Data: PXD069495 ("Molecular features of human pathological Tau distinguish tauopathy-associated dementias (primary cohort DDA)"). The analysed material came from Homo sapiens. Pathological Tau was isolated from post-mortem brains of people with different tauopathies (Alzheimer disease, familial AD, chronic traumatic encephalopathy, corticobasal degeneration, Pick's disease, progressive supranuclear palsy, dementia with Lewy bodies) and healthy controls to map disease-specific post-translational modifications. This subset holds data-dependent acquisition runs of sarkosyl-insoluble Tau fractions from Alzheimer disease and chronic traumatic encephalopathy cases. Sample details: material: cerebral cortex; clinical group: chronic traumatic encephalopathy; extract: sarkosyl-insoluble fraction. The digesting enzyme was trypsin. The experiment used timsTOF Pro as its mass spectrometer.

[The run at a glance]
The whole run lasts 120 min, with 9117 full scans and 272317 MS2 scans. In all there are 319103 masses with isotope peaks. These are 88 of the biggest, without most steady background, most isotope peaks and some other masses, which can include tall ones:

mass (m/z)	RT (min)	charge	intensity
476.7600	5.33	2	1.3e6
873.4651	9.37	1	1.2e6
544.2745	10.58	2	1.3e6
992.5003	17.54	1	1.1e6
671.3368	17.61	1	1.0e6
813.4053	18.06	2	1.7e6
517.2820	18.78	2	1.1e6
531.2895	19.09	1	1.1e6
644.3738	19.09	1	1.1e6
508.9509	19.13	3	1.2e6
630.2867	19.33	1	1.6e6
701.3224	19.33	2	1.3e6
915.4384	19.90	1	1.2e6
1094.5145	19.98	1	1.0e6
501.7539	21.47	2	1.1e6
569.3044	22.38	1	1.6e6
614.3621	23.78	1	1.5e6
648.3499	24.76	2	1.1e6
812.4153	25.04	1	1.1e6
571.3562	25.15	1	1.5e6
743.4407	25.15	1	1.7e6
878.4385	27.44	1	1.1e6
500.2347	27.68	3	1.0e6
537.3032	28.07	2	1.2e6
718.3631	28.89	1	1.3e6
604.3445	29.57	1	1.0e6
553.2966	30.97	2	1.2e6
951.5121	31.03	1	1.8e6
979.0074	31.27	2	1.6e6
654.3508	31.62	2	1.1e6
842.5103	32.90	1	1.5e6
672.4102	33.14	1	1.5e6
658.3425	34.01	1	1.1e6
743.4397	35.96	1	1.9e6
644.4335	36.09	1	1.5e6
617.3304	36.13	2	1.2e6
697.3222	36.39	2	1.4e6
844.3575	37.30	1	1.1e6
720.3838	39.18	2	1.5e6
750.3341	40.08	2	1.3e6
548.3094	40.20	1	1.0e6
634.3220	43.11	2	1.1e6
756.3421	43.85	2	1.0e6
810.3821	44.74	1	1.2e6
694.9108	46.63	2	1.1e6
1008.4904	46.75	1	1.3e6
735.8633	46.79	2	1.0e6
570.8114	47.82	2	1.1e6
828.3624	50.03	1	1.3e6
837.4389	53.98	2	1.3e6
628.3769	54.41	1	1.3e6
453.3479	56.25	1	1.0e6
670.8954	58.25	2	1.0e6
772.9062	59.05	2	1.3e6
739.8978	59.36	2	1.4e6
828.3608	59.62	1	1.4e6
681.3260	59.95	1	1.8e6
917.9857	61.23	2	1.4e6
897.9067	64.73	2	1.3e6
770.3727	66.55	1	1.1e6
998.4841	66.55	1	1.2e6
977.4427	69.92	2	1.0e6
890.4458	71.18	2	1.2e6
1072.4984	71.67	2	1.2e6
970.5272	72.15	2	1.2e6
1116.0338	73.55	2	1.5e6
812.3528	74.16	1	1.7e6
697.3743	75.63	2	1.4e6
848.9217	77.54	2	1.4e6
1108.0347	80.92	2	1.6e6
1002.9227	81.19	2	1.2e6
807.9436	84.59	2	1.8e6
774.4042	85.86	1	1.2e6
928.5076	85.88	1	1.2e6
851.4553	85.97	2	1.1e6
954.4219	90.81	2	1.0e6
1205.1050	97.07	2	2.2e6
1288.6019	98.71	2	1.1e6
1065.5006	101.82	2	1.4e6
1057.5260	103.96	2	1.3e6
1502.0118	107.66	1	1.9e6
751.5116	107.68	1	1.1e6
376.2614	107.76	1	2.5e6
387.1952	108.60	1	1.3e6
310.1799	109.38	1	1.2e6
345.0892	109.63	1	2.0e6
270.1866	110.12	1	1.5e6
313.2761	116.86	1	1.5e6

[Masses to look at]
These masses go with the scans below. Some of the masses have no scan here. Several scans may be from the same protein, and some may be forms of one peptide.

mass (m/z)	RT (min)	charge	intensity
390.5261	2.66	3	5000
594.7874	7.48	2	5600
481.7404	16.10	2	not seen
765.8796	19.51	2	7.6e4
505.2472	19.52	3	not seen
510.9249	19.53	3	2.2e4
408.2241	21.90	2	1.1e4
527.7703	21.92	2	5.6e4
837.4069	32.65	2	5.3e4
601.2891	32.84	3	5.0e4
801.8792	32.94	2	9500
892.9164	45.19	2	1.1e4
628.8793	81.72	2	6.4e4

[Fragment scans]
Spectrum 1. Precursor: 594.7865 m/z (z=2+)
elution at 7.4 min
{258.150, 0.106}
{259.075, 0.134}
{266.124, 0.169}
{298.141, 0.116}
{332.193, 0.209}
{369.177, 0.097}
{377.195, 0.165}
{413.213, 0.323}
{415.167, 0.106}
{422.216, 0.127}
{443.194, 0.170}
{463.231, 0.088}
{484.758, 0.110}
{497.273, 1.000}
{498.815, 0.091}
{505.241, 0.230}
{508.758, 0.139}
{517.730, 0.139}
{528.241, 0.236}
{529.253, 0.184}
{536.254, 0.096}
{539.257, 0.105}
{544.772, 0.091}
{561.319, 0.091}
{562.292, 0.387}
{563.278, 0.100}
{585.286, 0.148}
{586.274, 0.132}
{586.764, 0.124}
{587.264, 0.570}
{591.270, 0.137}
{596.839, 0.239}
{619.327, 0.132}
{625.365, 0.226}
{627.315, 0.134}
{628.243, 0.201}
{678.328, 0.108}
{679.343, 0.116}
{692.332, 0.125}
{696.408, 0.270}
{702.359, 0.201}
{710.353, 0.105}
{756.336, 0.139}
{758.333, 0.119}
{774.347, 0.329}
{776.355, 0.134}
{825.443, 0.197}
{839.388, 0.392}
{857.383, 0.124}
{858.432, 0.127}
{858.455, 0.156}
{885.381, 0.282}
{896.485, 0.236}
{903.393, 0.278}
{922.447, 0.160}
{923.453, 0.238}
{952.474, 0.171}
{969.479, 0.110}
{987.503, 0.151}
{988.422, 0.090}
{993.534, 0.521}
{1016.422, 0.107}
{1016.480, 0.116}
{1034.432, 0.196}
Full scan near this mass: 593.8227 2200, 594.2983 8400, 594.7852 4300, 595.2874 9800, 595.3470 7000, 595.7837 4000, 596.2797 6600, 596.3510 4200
Peptide: ATLEM[Oxidation]VN[Deamidated]HEK
Confidence in the match: 0.99
Source protein: Neurofilament medium polypeptide (NEFM, P07197)
Marked peaks:
  258.15 y2-H2O
  413.21 y3
  443.19 y7-H2O^2
  528.24 y4
  586.27 p-NH3^2
  627.32 y5
  710.35 y6-CH4SO
  756.34 y6-H2O
  758.33 b7-H2O
  774.35 y6
  776.36 b7
  839.39 y7-CH4SO
  885.38 y7-H2O
  903.39 y7
  952.47 y8-CH4SO
  1016.48 y8

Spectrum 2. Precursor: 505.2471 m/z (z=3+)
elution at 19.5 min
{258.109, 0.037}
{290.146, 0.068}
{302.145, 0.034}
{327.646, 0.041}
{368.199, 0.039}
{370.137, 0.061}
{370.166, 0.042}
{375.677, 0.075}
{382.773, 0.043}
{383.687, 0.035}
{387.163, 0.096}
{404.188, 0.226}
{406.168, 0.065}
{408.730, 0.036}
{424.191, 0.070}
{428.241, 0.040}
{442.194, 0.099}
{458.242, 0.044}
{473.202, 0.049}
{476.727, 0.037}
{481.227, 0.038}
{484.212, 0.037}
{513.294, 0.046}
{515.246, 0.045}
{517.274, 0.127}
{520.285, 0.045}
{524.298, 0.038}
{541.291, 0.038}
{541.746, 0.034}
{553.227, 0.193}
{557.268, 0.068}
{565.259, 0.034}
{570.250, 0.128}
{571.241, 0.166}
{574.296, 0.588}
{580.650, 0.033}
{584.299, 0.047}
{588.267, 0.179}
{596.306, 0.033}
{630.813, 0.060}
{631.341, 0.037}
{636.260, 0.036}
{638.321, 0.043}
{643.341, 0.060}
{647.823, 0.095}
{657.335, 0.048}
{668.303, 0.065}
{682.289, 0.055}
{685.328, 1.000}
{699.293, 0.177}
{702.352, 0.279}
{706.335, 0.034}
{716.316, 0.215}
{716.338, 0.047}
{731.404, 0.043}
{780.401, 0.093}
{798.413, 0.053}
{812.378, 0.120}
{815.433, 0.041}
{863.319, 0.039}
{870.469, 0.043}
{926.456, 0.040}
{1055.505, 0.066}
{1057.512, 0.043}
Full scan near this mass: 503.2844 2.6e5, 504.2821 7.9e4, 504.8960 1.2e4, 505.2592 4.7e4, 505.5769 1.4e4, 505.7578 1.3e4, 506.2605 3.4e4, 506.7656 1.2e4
Peptide: SNEKEQ[Ammonia-loss]LQGLNDR
Confidence in the match: 0.35
Other contenders: SN[Ammonia-loss]EKEQLQGLNDR [0.20]; SNEKEQLQ[Ammonia-loss]GLNDR [0.10]
Localization is not certain.
Source protein: Neurofilament medium polypeptide (NEFM, P07197), if the peptide is right
Marked peaks for the first candidate:
  290.15 y2
  387.16 y3-NH3
  404.19 y3
  442.19 b4-NH3
  517.27 y4
  557.27 y5-NH3
  570.25 b5-H2O
  571.24 b5-NH3
  574.30 y5
  588.27 b5
  647.82 y11-H2O^2
  685.33 y6-NH3
  699.29 b6
  702.35 y6
  798.41 y7-NH3
  812.38 b7
  815.43 y7
  926.46 y8
  1055.51 y9

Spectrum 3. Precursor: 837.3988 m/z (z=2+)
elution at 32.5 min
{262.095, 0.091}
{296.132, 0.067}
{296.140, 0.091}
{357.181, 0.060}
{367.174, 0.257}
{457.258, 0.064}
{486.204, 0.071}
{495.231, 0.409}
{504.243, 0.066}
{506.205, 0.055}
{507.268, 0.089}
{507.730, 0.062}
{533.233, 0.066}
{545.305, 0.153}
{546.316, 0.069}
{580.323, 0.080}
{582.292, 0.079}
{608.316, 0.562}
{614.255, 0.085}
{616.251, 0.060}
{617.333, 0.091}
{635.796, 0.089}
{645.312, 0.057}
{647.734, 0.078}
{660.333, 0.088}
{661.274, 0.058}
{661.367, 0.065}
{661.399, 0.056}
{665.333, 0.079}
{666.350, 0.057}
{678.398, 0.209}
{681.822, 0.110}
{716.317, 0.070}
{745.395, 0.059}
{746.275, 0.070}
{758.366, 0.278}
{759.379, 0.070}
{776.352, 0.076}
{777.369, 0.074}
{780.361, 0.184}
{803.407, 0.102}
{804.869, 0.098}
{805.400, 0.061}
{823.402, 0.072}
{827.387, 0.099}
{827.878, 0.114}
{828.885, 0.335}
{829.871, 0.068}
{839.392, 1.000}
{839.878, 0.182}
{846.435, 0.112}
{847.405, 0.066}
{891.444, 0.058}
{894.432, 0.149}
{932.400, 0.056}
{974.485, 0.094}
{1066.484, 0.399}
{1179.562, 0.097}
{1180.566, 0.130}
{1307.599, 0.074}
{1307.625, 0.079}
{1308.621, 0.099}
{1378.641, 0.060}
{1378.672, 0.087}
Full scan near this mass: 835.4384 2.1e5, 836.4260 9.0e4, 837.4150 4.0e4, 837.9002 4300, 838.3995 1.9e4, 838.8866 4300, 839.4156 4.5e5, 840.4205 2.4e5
Peptide: ASHAQLGDAYDQEIR
Confidence in the match: 0.99
Source protein: Neurofilament medium polypeptide (NEFM, P07197)
Marked peaks:
  296.13 b3
  367.17 b4
  495.23 b5
  507.73 b10^2
  545.31 y4
  580.32 a6
  608.32 b6
  645.31 y11-H2O^2
  660.33 y5
  665.33 b7
  758.37 y13^2
  780.36 b8
  805.40 y6-H2O
  823.40 y6
  828.89 p-NH3^2
  894.43 y7
  1066.48 y9
  1179.56 y10
  1180.57 y10 13C
  1307.63 y11
  1308.62 y11 13C
  1378.67 y12

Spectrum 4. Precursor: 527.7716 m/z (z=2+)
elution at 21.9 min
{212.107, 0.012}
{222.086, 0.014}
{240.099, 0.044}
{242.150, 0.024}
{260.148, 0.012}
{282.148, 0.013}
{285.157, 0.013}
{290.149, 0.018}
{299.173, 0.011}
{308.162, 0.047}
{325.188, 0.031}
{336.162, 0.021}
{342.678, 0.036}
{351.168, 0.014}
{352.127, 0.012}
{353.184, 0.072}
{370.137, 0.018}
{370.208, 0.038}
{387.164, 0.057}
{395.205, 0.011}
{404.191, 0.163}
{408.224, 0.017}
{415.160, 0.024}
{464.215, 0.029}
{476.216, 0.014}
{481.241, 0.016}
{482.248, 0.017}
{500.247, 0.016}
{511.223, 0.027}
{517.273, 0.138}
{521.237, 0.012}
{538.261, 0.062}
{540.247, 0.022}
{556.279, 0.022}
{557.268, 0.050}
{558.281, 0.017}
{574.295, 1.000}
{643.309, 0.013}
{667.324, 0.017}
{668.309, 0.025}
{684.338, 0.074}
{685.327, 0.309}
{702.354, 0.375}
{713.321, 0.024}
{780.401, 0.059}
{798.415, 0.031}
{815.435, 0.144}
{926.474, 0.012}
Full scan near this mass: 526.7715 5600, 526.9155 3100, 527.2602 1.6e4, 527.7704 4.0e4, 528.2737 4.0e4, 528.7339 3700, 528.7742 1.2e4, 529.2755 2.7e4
Peptide: [Glu->pyro-Glu]-EQLQGLNDR
Confidence in the match: 0.75
Source protein: Neurofilament medium polypeptide (NEFM, P07197) (or a close relative), if the peptide is right
Marked peaks:
  212.11 a2
  222.09 b2-H2O
  240.10 b2
  242.15 int(QL)
  285.16 int(GLN)
  290.15 y2
  299.17 int(LQG)
  325.19 a3
  336.16 b3-NH3
  342.68 y6-H2O^2
  353.18 b3
  370.21 int(QLQ)
  387.16 y3-NH3
  404.19 y3
  408.22 y7^2
  464.22 b4-NH3
  481.24 b4
  500.25 y4-NH3
  517.27 y4
  521.24 b5-NH3
  538.26 b5
  556.28 y5-H2O
  557.27 y5-NH3
  574.30 y5
  684.34 y6-H2O
  685.33 y6-NH3
  702.35 y6
  798.42 y7-NH3
  815.44 y7
  926.47 y8-NH3

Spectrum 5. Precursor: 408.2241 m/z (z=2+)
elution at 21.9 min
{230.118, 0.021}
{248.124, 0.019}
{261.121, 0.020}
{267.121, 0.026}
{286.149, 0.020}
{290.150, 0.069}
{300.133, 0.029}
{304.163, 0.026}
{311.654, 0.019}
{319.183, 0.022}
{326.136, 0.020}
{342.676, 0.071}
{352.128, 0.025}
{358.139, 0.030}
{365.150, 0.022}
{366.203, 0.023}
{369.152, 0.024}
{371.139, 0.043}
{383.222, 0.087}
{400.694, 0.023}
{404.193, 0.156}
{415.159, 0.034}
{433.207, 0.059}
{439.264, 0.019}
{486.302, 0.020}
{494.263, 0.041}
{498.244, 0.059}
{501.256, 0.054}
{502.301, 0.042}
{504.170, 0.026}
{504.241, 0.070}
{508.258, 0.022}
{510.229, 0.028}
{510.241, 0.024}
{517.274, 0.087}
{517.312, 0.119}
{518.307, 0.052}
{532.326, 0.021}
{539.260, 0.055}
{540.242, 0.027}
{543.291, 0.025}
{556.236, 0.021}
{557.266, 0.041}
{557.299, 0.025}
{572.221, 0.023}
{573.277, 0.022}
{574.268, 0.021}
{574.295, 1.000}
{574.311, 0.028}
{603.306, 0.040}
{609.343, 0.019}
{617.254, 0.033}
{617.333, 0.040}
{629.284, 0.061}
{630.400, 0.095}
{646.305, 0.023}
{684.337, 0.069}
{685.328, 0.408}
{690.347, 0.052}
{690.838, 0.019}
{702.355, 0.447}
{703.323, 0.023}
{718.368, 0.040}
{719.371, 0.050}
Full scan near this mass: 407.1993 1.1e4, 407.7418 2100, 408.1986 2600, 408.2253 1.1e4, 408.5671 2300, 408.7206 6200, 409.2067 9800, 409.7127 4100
Peptide: LQGLNDR
Confidence in the match: 0.99
Source protein: Neurofilament medium polypeptide (NEFM, P07197) (or a close relative)
Marked peaks:
  290.15 y2
  342.68 y6-H2O^2
  404.19 y3
  517.27 y4
  557.27 y5-NH3
  574.30 y5
  684.34 y6-H2O
  685.33 y6-NH3
  702.36 y6

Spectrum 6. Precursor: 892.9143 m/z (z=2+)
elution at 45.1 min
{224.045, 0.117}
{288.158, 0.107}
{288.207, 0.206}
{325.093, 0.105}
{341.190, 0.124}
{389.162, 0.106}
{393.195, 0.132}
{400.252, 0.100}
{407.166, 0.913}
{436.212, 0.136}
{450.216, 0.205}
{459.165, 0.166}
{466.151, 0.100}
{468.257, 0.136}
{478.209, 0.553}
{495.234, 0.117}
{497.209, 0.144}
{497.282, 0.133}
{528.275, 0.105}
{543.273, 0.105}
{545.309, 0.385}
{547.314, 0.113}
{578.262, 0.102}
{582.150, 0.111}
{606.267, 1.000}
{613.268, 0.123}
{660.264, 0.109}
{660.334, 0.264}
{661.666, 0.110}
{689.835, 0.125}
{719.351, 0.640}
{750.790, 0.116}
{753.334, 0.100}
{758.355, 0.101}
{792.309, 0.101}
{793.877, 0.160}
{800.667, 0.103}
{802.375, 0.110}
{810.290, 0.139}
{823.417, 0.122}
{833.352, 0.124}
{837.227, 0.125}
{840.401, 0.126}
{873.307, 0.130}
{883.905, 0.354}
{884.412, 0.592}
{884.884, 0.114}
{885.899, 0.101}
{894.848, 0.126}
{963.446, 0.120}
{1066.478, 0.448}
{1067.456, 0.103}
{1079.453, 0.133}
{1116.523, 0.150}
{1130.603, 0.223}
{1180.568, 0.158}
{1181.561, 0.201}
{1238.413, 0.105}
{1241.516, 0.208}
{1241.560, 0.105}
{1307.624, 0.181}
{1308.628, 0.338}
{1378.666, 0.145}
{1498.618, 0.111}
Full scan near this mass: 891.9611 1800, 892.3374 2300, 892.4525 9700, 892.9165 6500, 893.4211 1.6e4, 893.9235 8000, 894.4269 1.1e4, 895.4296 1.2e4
Relative to scan 3, the neutral mass is about 111.03 Da heavier. Recurring here: scan 3's y4, y5, y9, y11, y12 and y13^2. Moved by the same mass: that scan's b3 to 407.17 (b4 here), b4 to 478.21 (b5 here), b5 to 606.27 (b6 here), b6 to 719.35 (b7 here).
Peptide: [Gln->pyro-Glu]-QASHAQLGDAYDQEIR
Confidence in the match: 0.99
Source protein: Neurofilament medium polypeptide (NEFM, P07197)
Marked peaks:
  288.21 y2
  389.16 b4-H2O
  407.17 b4
  478.21 b5
  528.28 y4-NH3
  545.31 y4
  606.27 b6
  660.33 y5
  689.84 y12^2
  719.35 b7
  758.36 y13^2
  883.91 p-H2O^2
  884.41 p-NH3^2
  1066.48 y9
  1307.62 y11
  1378.67 y12

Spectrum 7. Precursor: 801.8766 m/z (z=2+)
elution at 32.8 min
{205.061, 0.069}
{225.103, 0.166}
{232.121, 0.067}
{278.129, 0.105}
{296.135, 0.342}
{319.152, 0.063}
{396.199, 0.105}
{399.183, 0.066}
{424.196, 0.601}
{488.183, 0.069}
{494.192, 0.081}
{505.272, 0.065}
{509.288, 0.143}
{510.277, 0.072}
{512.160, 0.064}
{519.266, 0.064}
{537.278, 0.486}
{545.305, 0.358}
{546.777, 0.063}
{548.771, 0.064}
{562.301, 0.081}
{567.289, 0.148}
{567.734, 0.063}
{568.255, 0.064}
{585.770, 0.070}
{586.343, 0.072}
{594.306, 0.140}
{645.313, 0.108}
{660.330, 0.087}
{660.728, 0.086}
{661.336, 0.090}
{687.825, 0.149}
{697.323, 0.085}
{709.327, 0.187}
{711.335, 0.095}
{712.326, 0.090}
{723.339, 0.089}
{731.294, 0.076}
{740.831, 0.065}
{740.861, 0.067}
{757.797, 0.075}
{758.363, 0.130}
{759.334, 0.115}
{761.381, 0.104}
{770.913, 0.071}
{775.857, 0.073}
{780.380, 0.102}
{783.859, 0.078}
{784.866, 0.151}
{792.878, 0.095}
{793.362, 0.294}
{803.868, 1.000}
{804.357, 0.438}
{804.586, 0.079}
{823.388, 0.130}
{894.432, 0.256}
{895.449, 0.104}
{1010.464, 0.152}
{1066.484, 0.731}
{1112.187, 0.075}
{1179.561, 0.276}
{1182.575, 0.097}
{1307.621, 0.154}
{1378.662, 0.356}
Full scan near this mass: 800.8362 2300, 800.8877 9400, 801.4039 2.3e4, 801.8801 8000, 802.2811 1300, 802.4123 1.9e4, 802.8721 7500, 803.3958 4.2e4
Against scan 3, this peptide measures about 71.04 Da lighter. Recurring here: that scan's y5, y6, y7, y9, y10, y11, y12 and y13^2. Moved by the same mass: that scan's b4 to 296.14 (b3 here), b5 to 424.20 (b4 here), b6 to 537.28 (b5 here), b8 to 709.33 (b7 here).
Peptide: SHAQLGDAYDQEIR
Confidence in the match: 0.99
Source protein: Neurofilament medium polypeptide (NEFM, P07197)
Marked peaks:
  296.14 b3
  396.20 a4
  424.20 b4
  519.27 b5-H2O
  537.28 b5
  545.31 y4
  645.31 y11-H2O^2
  660.33 y5
  709.33 b7
  758.36 y13^2
  792.88 p-H2O^2
  793.36 p-NH3^2
  823.39 y6
  894.43 y7
  1066.48 y9
  1179.56 y10
  1307.62 y11
  1378.66 y12

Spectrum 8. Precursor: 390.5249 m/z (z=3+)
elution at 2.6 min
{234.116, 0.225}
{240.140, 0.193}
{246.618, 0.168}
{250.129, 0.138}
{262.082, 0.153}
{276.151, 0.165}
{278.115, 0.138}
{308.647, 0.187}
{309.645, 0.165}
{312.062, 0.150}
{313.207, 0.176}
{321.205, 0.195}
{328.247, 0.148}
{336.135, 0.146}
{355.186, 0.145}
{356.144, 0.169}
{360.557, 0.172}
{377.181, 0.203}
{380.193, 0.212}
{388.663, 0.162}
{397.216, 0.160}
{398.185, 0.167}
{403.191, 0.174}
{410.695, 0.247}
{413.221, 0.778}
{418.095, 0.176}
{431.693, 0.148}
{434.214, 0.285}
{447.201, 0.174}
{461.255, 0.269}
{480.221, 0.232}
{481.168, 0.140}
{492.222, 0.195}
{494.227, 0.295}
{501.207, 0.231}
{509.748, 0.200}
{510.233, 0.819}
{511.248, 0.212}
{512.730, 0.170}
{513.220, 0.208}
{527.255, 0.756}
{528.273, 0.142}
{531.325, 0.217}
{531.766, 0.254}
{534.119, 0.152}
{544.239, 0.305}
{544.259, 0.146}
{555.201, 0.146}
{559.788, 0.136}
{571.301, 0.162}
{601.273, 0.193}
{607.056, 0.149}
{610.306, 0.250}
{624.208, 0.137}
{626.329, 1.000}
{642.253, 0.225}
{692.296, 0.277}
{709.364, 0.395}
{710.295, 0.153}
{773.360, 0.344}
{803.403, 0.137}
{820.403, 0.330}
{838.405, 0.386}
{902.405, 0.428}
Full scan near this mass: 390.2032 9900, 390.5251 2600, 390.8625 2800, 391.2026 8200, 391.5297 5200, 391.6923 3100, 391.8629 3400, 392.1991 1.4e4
Peptide: AT[Dehydrated]LEM[Oxidation]VNHEK
Confidence in the match: 0.80
Other contenders: ATLE[Dehydrated]M[Oxidation]VNHEK [0.05]
Localization is not certain.
Source protein: Neurofilament medium polypeptide (NEFM, P07197)
Marked peaks for the first candidate:
  276.15 y2
  413.22 y3
  480.22 int(VNHE)
  510.23 y4-NH3
  527.26 y4
  544.24 b5
  626.33 y5
  709.36 y6-CH4SO
  773.36 y6
  838.41 y7-CH4SO
  902.41 y7

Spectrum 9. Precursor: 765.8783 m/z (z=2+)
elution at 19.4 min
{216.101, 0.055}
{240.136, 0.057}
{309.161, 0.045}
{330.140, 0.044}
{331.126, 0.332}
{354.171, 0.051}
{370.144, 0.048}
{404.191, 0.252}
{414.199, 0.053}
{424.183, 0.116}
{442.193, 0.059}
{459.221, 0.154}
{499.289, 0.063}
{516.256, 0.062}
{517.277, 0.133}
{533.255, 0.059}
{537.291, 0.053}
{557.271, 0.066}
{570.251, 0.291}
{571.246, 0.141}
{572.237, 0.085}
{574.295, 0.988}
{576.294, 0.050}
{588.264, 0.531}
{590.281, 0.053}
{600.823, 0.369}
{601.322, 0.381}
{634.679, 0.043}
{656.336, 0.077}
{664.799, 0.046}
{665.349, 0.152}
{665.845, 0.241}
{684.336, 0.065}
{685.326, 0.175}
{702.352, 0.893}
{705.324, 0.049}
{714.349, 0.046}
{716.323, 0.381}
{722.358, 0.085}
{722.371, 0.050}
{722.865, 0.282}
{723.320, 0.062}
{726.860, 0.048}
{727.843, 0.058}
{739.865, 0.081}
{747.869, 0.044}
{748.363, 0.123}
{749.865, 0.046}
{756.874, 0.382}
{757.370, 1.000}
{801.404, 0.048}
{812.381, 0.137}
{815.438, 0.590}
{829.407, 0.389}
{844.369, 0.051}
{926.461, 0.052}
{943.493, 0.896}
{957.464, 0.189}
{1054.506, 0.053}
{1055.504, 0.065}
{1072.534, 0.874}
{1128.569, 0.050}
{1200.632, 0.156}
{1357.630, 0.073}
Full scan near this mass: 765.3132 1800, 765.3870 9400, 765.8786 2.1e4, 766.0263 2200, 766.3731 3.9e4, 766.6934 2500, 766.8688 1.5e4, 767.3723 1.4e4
Compared with scan 5, this peptide measures about 715.31 Da heavier. The peaks in common include that scan's y3, y4, y5 and y6.
Peptide: SNEKEQLQGLNDR
Confidence in the match: 0.99
Source protein: Neurofilament medium polypeptide (NEFM, P07197)
Marked peaks:
  331.13 b3
  404.19 y3
  442.19 b4-NH3
  459.22 b4
  499.29 int(KEQL)
  517.28 y4
  557.27 y5-NH3
  570.25 b5-H2O
  571.25 b5-NH3
  574.30 y5
  588.26 b5
  600.82 y10^2
  601.32 y10^2 13C
  656.34 y11-H2O^2
  665.35 y11^2
  665.85 y11^2 13C
  684.34 y6-H2O
  685.33 y6-NH3
  702.35 y6
  716.32 b6
  722.36 y12^2
  756.87 p-H2O^2
  757.37 p-NH3^2
  812.38 b7-NH3
  815.44 y7
  829.41 b7
  926.46 y8-NH3
  943.49 y8
  957.46 b8
  1055.50 y9-NH3
  1072.53 y9
  1200.63 y10

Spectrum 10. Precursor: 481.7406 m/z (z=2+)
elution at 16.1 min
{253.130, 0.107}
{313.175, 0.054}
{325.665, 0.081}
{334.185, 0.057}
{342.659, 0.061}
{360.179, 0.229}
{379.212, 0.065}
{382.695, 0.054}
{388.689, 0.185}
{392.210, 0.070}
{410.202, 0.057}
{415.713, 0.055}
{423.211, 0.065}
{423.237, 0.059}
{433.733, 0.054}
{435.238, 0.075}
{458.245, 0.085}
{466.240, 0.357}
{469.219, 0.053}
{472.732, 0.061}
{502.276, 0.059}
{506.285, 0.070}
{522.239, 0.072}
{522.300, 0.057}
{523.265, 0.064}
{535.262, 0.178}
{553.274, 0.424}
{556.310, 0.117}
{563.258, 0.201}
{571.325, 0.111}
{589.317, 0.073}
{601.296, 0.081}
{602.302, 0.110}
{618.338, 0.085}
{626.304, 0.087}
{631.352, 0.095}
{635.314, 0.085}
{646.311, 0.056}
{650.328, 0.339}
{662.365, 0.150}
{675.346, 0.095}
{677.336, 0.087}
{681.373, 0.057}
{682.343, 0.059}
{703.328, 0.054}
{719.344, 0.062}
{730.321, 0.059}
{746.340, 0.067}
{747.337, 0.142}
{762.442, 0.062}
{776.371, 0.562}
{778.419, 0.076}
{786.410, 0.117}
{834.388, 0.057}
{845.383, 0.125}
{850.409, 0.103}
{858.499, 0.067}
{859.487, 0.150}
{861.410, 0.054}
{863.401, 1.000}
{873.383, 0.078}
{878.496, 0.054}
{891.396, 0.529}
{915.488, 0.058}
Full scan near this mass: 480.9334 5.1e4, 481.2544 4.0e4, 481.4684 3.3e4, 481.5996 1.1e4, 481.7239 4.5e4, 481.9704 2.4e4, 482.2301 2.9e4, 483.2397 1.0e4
Peptide: VSGS[Dehydrated]PSSGFR
Confidence in the match: 0.90
Source protein: Neurofilament medium polypeptide (NEFM, P07197)
Marked peaks:
  325.67 y6^2
  360.18 y7^2
  379.21 y3
  388.69 y8^2
  410.20 b5
  466.24 y4
  472.73 p-H2O^2
  535.26 y5-H2O
  553.27 y5
  650.33 y6
  719.34 y7
  776.37 y8
  845.38 y9-H2O
  863.40 y9

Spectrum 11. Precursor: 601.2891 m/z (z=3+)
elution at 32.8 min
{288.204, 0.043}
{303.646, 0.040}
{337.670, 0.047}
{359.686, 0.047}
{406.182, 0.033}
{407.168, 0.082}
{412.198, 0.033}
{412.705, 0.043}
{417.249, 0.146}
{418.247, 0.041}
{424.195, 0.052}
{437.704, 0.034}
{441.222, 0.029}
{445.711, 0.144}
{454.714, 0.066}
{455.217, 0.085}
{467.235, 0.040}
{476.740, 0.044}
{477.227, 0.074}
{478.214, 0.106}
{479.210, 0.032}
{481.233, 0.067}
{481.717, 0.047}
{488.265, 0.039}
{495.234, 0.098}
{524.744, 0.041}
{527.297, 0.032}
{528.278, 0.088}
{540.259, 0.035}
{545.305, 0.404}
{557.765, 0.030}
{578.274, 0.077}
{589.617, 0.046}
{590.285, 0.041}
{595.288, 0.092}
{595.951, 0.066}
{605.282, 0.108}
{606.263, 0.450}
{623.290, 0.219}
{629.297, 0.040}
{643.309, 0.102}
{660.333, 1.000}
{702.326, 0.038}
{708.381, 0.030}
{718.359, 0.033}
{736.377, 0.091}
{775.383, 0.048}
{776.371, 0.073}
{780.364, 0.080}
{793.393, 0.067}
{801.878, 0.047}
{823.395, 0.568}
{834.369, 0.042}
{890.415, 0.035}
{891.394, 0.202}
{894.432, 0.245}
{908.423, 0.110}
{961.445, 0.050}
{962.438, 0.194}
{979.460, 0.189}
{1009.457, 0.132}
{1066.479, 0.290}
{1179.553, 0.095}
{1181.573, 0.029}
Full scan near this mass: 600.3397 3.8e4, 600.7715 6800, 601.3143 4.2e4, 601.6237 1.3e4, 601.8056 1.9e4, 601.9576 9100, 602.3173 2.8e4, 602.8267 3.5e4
Relative to scan 6, this peptide measures about 17.03 Da heavier. The peaks in common include scan 6's y2, y4, y5 and y9. Shifted by that mass: that scan's b4 to 424.20, b5 to 495.23, b6 to 623.29, b7 to 736.38.
Peptide: QASHAQLGDAYDQEIR
Confidence in the match: 0.99
Source protein: Neurofilament medium polypeptide (NEFM, P07197)
Marked peaks:
  288.20 y2
  359.69 b7-H2O^2
  406.18 b4-H2O
  407.17 b4-NH3
  412.20 y6^2
  417.25 y3
  424.20 b4
  445.71 b9-H2O^2
  454.71 b9^2
  467.24 a5
  477.23 b5-H2O
  481.23 b10-H2O^2
  481.72 b10-NH3^2
  495.23 b5
  524.74 y9-H2O^2
  527.30 y4-H2O
  528.28 y4-NH3
  545.31 y4
  590.29 y10^2
  595.29 p-H2O^3
  605.28 b6-H2O
  606.26 b6-NH3
  623.29 b6
  643.31 y5-NH3
  660.33 y5
  708.38 a7
  718.36 b7-H2O
  736.38 b7
  775.38 b8-H2O
  776.37 b8-NH3
  793.39 b8
  801.88 y14^2
  823.40 y6
  890.42 b9-H2O
  891.39 b9-NH3
  894.43 y7
  908.42 b9
  961.45 b10-H2O
  962.44 b10-NH3
  979.46 b10
  1009.46 y8
  1066.48 y9
  1179.55 y10

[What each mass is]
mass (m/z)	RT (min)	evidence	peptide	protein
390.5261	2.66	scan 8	AT[Dehydrated]LEM[Oxidation]VNHEK (site uncertain)	NEFM
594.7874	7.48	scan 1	ATLEM[Oxidation]VN[Deamidated]HEK	NEFM
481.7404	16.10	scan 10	VSGS[Dehydrated]PSSGFR	NEFM
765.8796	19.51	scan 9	SNEKEQLQGLNDR	NEFM
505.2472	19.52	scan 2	SNEKEQ[Ammonia-loss]LQGLNDR (only a guess)	NEFM, if the peptide is right
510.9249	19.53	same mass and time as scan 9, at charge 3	SNEKEQLQGLNDR	NEFM
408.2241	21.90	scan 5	LQGLNDR	NEFM (or a close relative)
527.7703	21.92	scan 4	[Glu->pyro-Glu]-EQLQGLNDR (uncertain)	NEFM (or a close relative), if the peptide is right
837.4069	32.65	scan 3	ASHAQLGDAYDQEIR	NEFM
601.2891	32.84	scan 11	QASHAQLGDAYDQEIR	NEFM
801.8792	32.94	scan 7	SHAQLGDAYDQEIR	NEFM
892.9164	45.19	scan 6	[Gln->pyro-Glu]-QASHAQLGDAYDQEIR	NEFM
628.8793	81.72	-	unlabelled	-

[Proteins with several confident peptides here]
- Scans 1, 3, 5, 6, 7, 8, 9, 10 and 11: 7 peptides of Neurofilament medium polypeptide (NEFM, P07197). These scans cover residues 27-36, 99-111, 140-155 and 159-168 of its 916 residues. 1 of the peptides could also come from a close relative. Scans 2 and 4 may belong here too.